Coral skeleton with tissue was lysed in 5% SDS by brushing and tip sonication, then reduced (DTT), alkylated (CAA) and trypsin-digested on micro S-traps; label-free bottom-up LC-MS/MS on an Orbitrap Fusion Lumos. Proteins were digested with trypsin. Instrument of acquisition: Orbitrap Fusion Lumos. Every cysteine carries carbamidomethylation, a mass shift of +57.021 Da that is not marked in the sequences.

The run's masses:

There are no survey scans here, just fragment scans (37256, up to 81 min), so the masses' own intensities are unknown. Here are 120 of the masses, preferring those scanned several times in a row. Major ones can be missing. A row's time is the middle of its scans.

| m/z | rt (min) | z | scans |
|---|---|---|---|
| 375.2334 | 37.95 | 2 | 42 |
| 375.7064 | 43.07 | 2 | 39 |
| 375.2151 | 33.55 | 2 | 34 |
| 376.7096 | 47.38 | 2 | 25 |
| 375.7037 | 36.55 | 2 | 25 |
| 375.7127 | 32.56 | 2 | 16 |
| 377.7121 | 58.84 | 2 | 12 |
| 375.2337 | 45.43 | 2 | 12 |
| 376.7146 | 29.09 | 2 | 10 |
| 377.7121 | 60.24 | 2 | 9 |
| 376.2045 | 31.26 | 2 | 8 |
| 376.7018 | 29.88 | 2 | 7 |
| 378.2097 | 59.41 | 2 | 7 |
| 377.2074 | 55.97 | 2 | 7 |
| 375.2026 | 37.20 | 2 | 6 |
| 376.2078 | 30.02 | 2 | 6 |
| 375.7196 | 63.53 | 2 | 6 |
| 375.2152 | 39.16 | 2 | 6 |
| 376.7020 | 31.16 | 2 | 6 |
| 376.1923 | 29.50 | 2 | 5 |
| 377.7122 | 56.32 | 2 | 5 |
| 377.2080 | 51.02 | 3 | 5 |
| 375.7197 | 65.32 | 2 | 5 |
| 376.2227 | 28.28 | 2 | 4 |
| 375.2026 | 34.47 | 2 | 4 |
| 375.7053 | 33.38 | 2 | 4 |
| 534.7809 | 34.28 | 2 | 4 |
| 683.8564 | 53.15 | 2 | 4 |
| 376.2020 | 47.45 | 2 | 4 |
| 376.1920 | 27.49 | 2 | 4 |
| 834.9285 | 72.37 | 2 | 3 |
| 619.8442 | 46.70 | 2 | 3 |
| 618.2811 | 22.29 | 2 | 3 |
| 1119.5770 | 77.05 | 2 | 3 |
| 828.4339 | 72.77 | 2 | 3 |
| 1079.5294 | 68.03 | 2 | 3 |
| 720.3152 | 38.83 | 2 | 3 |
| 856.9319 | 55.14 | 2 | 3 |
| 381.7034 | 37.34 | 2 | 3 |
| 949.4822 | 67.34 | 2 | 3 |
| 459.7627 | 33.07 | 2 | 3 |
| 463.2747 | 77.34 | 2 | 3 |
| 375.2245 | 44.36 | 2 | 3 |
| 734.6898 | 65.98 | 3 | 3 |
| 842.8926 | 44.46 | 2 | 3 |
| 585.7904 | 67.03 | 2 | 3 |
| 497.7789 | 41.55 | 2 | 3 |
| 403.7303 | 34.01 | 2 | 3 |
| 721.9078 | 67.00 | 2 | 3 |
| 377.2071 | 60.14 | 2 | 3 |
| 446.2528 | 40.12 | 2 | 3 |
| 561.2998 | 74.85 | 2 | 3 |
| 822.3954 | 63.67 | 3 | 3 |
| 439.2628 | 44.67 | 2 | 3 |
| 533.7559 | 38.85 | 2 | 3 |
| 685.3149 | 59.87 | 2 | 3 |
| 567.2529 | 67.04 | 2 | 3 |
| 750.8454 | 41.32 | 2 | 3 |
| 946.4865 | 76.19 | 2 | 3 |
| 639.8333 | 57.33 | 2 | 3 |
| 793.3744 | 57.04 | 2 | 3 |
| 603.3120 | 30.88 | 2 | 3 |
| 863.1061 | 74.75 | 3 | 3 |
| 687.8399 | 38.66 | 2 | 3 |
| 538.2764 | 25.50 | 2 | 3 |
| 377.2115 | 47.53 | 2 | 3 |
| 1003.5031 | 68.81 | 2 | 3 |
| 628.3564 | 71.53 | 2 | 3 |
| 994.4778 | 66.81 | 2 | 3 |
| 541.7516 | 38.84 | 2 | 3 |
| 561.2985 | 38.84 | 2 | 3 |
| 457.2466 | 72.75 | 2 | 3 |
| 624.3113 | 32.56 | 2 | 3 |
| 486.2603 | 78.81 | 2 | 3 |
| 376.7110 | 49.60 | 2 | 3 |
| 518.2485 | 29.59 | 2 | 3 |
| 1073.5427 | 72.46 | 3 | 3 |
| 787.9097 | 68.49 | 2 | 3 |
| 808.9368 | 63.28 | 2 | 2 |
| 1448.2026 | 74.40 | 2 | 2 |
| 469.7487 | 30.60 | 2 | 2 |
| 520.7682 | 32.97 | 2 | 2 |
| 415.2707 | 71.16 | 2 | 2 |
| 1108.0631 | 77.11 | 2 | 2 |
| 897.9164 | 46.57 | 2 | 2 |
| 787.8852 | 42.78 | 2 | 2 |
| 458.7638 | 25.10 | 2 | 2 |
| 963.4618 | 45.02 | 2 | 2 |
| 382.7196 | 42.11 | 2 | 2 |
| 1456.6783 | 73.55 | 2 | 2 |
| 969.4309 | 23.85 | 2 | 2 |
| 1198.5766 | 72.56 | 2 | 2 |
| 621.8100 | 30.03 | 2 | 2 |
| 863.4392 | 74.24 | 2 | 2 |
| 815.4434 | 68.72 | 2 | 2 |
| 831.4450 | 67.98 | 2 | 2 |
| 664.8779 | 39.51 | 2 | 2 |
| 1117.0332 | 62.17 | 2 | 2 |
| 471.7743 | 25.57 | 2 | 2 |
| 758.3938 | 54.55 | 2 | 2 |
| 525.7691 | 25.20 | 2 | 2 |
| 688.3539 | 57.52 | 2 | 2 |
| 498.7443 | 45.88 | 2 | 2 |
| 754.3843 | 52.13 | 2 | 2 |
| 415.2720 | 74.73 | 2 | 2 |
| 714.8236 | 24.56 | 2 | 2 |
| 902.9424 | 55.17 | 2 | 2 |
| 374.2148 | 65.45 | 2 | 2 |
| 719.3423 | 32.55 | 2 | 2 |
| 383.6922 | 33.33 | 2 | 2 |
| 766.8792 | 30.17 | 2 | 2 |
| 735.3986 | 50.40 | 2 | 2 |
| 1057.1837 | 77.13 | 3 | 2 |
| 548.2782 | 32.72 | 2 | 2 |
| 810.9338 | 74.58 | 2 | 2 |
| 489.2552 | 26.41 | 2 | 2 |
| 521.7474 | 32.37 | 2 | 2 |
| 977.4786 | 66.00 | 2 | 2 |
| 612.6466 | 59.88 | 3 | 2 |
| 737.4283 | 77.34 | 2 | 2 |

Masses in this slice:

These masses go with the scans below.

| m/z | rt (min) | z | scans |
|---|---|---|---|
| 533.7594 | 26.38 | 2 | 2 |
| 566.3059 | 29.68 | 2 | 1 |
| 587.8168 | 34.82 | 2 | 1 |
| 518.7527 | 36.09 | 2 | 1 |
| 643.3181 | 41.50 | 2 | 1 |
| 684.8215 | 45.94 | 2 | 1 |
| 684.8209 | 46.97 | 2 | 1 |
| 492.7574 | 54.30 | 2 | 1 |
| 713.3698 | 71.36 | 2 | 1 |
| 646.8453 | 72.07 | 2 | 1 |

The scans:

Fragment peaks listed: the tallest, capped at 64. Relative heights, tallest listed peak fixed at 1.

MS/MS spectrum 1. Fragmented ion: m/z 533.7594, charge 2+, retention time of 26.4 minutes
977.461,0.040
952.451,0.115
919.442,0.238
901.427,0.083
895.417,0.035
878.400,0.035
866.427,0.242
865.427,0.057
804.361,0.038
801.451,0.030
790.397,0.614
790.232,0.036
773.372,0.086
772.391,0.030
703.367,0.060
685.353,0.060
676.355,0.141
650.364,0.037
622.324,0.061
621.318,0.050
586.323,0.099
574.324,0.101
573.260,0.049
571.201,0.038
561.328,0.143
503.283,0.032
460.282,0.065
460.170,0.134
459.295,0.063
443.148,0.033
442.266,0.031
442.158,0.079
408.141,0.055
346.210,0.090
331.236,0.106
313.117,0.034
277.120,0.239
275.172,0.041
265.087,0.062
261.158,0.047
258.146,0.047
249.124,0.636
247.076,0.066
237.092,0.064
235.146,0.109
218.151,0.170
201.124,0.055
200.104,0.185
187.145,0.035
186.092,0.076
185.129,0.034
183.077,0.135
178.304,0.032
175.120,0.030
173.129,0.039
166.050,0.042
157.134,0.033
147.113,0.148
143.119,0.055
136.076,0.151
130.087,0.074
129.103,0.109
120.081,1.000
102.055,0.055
Peak identities: 147.113 -> y1 +K, 218.151 -> y2 +A, 331.236 -> y3 +I, 460.282 -> y4 +E, 561.328 -> y5 +T, 676.355 -> y6 +D, 790.397 -> y7 +N, 919.442 -> y8 +E, 277.120 -> b2 +FE, 129.103 -> y1-H2O, 130.087 -> y1-NH3, 201.124 -> y2-NH3, 442.266 -> y4-H2O, 772.391 -> y7-H2O, 773.372 -> y7-NH3, 901.427 -> y8-H2O, 249.124 -> a2, 157.134 -> int(IA-CO), 185.129 -> int(IA), 460.170 -> int(ENDT), 102.055 -> immonium E, 120.081 -> immonium F
Top candidate: FENDTEIAK
Confidence in the match: 0.99

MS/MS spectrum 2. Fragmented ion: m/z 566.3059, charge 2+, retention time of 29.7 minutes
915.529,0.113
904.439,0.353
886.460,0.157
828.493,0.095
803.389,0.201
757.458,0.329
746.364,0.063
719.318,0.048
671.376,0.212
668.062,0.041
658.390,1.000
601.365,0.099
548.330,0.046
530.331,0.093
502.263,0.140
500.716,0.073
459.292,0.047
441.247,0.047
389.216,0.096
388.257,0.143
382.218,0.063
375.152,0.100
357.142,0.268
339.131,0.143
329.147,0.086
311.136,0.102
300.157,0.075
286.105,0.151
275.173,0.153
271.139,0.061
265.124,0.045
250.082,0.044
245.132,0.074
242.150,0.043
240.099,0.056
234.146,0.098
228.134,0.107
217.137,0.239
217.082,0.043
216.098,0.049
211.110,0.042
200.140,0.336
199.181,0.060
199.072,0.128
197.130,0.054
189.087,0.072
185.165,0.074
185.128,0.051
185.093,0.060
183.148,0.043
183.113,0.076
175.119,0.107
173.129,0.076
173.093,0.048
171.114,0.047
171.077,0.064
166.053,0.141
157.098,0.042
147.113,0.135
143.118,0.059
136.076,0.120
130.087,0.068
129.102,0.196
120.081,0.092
Peak identities: 147.113 -> y1 +K, 275.173 -> y3 +GA, 388.257 -> y4 +L, 459.292 -> y5 +A, 530.331 -> y6 +A, 601.365 -> y7 +A, 658.390 -> y8 +G, 757.458 -> y9 +V, 828.493 -> y10 +A, 915.529 -> y11 +S, 217.082 -> b2 +ES, 375.152 -> b4 +SA, 129.102 -> y1-H2O, 130.087 -> y1-NH3, 200.140 -> y2-H2O, 199.072 -> b2-H2O, 286.105 -> b3-H2O, 357.142 -> b4-H2O, 189.087 -> a2, 143.118 -> int(AV-CO), 157.098 -> int(VG), 171.114 -> int(AV), 185.128 -> int(AL), 228.134 -> int(AVG), 242.150 -> int(ALG), 271.139 -> int(GAAA)
Top candidate: ESSAVGAAALGAK
Confidence in the match: 0.99

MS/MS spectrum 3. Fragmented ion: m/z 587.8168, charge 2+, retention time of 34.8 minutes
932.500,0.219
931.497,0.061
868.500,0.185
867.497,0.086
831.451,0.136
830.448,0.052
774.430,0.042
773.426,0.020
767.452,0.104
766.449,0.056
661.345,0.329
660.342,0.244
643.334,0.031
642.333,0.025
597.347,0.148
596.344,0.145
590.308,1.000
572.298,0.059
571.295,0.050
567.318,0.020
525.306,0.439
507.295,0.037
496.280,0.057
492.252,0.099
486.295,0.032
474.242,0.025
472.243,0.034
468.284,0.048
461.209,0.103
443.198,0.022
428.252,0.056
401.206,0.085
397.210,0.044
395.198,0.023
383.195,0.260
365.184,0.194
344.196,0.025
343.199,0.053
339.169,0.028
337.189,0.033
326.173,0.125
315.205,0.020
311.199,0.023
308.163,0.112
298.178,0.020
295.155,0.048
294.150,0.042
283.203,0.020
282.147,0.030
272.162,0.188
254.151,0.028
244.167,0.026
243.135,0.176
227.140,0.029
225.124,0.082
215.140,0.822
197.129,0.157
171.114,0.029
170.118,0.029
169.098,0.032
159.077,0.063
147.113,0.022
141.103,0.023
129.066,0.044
Peak identities: 147.113 -> y1 +K, 294.150 -> y2 +M[Oxidation], 395.198 -> y3 +T, 492.252 -> y4 +P, 295.155 -> y5++ +P, 660.342 -> y6 +A, 773.426 -> y7 +L, 931.497 -> y9 +AS, 243.135 -> b2 +EI, 401.206 -> b4 +AS, 428.252 -> y4-CH4SO, 474.242 -> y4-H2O, 525.306 -> y5-CH4SO, 571.295 -> y5-H2O, 596.344 -> y6-CH4SO, 642.333 -> y6-H2O, 867.497 -> y9-CH4SO, 225.124 -> b2-H2O, 383.195 -> b4-H2O, 496.280 -> b5-H2O, 567.318 -> b6-H2O, 215.140 -> a2, 254.151 -> int(IAS-H2O), 272.162 -> int(IAS), 343.199 -> int(ASLA), 443.198 -> int(PPTM[Oxidation]), 572.298 -> y5-H2O isotope, 597.347 -> y6-CH4SO isotope, 643.334 -> y6-H2O isotope, 661.345 -> y6 isotope, 774.430 -> y7 isotope, 868.500 -> y9-CH4SO isotope, 932.500 -> y9 isotope
Top candidate: EIASLAPPTM[Oxidation]K picked at isotope +1
Confidence in the match: 0.99

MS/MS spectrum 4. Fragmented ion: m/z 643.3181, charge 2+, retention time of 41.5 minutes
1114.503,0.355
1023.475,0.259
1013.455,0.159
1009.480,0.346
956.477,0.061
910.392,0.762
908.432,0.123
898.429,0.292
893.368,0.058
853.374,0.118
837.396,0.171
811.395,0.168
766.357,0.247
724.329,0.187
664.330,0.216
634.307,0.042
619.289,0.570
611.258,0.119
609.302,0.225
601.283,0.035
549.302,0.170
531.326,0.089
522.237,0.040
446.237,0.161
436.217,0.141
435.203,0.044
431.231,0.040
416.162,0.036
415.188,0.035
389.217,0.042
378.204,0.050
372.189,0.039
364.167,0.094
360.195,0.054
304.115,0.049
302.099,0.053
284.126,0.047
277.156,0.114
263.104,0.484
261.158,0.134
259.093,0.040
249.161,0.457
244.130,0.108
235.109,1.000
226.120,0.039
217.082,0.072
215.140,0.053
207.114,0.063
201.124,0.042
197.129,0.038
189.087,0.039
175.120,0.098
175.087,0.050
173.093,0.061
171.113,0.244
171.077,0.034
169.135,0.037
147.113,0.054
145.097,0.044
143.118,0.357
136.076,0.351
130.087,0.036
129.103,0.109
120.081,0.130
Peak identities: 147.113 -> y1 +K, 364.167 -> y3 +CG, 435.203 -> y4 +A, 522.237 -> y5 +S, 619.289 -> y6 +P, 766.357 -> y7 +F, 837.396 -> y8 +A, 908.432 -> y9 +A, 1009.480 -> y10 +T, 277.156 -> b2 +YI, 378.204 -> b3 +T, 129.103 -> y1-H2O, 130.087 -> y1-NH3, 601.283 -> y6-H2O, 360.195 -> b3-H2O, 431.231 -> b4-H2O, 249.161 -> a2, 634.307 -> precursor-H2O++, 226.120 -> int(TAA-H2O), 244.130 -> int(TAA), 416.162 -> int(PSAC), 120.081 -> immonium F, 136.076 -> immonium Y
Top candidate: YITAAFPSACGK
Confidence in the match: 0.99

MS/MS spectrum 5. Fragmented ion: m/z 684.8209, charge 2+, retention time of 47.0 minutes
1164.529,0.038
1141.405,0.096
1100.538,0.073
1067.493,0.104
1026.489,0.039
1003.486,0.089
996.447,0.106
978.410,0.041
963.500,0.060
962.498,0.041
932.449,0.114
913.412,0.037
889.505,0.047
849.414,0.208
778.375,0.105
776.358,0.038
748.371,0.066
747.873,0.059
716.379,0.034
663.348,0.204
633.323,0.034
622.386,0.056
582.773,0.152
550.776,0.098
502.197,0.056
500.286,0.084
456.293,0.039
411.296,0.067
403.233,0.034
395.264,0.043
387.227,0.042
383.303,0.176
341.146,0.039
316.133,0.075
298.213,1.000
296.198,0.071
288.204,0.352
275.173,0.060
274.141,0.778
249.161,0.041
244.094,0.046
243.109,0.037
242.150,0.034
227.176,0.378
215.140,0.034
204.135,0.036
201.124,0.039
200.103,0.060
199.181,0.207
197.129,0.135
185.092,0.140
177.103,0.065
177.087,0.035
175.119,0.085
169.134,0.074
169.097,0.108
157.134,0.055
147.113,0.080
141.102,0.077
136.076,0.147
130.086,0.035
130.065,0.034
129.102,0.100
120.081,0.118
Peak identities: 175.119 -> y1 +R, 288.204 -> y2 +L, 403.233 -> y3 +D, 500.286 -> y4 +P, 663.348 -> y5 +Y, 778.375 -> y6 +D, 849.414 -> y7 +A, 1067.493 -> y9 +SM, 1164.529 -> y10 +P, 582.773 -> y10++, 177.103 -> a2, 316.133 -> int(PSM), 502.197 -> int(PSMAD), 120.081 -> immonium F, 136.076 -> immonium Y
Top candidate: GFPSMADYPDLR
Confidence in the match: 0.99

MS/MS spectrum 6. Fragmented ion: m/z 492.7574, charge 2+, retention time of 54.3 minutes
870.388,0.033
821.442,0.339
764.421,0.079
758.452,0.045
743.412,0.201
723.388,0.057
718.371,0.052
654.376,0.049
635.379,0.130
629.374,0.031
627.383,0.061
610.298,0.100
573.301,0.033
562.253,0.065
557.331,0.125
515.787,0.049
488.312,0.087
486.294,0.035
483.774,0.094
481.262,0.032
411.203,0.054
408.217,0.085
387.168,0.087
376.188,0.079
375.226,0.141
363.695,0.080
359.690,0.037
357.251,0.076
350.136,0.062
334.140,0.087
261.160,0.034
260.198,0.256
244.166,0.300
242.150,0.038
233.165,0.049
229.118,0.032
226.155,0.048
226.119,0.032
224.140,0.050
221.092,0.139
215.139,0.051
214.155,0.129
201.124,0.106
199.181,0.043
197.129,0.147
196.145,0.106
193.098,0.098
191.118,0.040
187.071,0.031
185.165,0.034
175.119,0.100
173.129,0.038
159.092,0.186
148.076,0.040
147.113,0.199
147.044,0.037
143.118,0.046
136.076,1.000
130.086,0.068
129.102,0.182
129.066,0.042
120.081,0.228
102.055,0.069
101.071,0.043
Peak identities: 147.113 -> y1 +K, 260.198 -> y2 +I, 375.226 -> y3 +D, 488.312 -> y4 +I, 635.379 -> y5 +F, 764.421 -> y6 +E, 821.442 -> y7 +G, 221.092 -> b2 +YG, 350.136 -> b3 +E, 129.102 -> y1-H2O, 130.086 -> y1-NH3, 193.098 -> a2, 187.071 -> int(GE), 201.124 -> int(ID-CO), 229.118 -> int(ID), 233.165 -> int(FI-CO), 261.160 -> int(FI), 334.140 -> int(GEF), 376.188 -> int(FID), 102.055 -> immonium E, 120.081 -> immonium F, 136.076 -> immonium Y
Top candidate: YGEFIDIK
Confidence in the match: 0.99

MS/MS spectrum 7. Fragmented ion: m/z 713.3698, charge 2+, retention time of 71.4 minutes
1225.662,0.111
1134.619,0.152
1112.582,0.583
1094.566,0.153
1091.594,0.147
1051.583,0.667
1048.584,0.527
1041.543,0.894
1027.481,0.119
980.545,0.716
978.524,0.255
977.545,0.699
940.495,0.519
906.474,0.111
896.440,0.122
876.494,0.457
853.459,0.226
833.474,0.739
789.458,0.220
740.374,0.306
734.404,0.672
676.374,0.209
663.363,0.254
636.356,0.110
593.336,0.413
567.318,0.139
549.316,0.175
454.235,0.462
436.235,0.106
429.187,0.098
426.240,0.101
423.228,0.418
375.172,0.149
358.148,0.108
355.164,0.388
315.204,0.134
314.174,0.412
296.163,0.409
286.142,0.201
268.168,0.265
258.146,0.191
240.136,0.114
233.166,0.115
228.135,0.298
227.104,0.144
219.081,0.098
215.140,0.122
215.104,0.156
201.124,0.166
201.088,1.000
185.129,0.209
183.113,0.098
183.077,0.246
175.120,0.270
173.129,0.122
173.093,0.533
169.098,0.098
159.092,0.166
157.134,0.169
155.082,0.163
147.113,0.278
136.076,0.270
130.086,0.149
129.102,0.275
Peak identities: 147.113 -> y1 +K, 423.228 -> y3 +FE, 593.336 -> y5 +GI, 740.374 -> y6 +M[Oxidation], 853.459 -> y7 +L, 940.495 -> y8 +S, 1041.543 -> y9 +T, 1112.582 -> y10 +A, 1225.662 -> y11 +L, 201.088 -> b2 +EA, 314.174 -> b3 +L, 129.102 -> y1-H2O, 130.086 -> y1-NH3, 258.146 -> y2-H2O, 676.374 -> y6-CH4SO, 789.458 -> y7-CH4SO, 876.494 -> y8-CH4SO, 977.545 -> y9-CH4SO, 1048.584 -> y10-CH4SO, 1094.566 -> y10-H2O, 183.077 -> b2-H2O, 296.163 -> b3-H2O, 173.093 -> a2
Top candidate: EALATSLM[Oxidation]GIFEK
Confidence in the match: 0.99

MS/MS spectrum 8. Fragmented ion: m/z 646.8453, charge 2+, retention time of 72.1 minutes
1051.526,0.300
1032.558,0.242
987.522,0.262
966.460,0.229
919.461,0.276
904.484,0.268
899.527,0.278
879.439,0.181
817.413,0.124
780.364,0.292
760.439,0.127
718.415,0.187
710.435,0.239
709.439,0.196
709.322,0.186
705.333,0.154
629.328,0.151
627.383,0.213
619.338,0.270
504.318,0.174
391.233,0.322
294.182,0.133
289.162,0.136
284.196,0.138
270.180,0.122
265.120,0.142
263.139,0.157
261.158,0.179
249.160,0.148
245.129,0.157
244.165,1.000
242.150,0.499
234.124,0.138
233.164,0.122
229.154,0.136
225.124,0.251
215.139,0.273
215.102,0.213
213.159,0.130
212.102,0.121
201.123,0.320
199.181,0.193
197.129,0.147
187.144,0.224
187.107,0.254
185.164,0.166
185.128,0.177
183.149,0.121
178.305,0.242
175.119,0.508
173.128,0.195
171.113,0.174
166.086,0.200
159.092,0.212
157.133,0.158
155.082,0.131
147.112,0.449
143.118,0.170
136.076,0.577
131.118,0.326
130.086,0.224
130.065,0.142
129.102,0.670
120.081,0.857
Peak identities: 147.112 -> y1 +K, 244.165 -> y2 +P, 391.233 -> y3 +F, 504.318 -> y4 +I, 619.338 -> y5 +D, 718.415 -> y6 +V, 904.484 -> y7 +W, 1051.526 -> y8 +M[Oxidation], 242.150 -> b2 +LQ, 129.102 -> y1-H2O, 130.086 -> y1-NH3, 987.522 -> y8-CH4SO, 225.124 -> b2-NH3, 120.081 -> immonium F, 159.092 -> immonium W
Top candidate: LQM[Oxidation]WVDIFPK
Confidence in the match: 0.90

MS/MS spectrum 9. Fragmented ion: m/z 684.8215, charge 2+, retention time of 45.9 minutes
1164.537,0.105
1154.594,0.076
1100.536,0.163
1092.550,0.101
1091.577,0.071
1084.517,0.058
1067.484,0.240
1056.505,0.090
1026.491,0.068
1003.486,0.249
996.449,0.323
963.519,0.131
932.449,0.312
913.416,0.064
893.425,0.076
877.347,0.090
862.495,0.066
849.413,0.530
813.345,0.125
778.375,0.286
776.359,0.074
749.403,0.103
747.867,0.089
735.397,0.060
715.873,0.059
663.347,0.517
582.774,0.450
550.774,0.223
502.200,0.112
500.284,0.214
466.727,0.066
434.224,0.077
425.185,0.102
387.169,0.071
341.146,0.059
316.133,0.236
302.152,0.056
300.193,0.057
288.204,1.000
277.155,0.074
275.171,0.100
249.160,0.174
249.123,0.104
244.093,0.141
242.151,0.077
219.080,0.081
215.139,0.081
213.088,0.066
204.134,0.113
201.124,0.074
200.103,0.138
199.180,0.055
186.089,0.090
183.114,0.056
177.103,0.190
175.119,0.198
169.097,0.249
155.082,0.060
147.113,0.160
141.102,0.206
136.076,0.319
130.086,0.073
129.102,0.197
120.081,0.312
Same precursor as scan 5. Shared peaks include that scan's y2, y4, y5, y6, y7, y9, y10 and y10++.
Peak identities: 175.119 -> y1 +R, 288.204 -> y2 +L, 500.284 -> y4 +PD, 663.347 -> y5 +Y, 778.375 -> y6 +D, 849.413 -> y7 +A, 1067.484 -> y9 +SM, 1164.537 -> y10 +P, 582.774 -> y10++, 302.152 -> b3 +GFP, 177.103 -> a2, 213.088 -> int(PD), 219.080 -> int(SM), 316.133 -> int(PSM), 387.169 -> int(PSMA), 502.200 -> int(PSMAD), 120.081 -> immonium F, 136.076 -> immonium Y
Top candidate: GFPSMADYPDLR
Confidence in the match: 0.99

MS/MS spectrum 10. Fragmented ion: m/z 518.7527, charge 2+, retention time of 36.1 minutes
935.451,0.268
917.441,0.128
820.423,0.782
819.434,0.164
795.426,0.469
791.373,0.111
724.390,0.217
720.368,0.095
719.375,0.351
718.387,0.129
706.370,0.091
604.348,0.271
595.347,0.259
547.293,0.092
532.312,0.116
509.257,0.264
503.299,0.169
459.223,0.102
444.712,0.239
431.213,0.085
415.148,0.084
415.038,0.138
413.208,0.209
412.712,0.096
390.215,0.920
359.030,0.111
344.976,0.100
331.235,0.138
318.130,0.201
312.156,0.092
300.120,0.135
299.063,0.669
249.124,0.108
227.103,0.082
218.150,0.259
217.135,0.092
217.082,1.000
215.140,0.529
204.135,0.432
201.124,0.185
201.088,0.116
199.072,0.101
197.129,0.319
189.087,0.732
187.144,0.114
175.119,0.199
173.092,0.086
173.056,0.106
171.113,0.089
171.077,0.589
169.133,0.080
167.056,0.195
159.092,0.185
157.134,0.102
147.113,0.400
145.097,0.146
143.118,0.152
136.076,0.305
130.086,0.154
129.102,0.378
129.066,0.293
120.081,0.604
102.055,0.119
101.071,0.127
Peak identities: 147.113 -> y1 +K, 204.135 -> y2 +G, 390.215 -> y3 +W, 503.299 -> y4 +I, 604.348 -> y5 +T, 719.375 -> y6 +D, 820.423 -> y7 +T, 935.451 -> y8 +N[Deamidated], 217.082 -> b2 +TN[Deamidated], 318.130 -> b3 +T, 129.102 -> y1-H2O, 130.086 -> y1-NH3, 917.441 -> y8-H2O, 459.223 -> y8-H2O++, 199.072 -> b2-H2O, 300.120 -> b3-H2O, 415.148 -> b4-H2O, 189.087 -> a2, 187.144 -> int(TI-CO), 197.129 -> int(TI-H2O), 215.140 -> int(TI), 431.213 -> int(TDTI), 159.092 -> immonium W
Top candidate: TN[Deamidated]TDTIWGK
Confidence in the match: 0.99

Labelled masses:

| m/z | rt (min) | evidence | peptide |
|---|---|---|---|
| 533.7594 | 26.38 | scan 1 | FENDTEIAK |
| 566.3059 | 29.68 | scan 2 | ESSAVGAAALGAK |
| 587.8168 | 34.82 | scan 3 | EIASLAPPTM[Oxidation]K picked at isotope +1 |
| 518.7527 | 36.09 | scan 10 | TN[Deamidated]TDTIWGK |
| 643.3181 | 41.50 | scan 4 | YITAAFPSACGK |
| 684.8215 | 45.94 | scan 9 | GFPSMADYPDLR |
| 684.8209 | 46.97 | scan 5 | GFPSMADYPDLR |
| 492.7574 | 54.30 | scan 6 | YGEFIDIK |
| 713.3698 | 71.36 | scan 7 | EALATSLM[Oxidation]GIFEK |
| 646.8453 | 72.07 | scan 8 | LQM[Oxidation]WVDIFPK |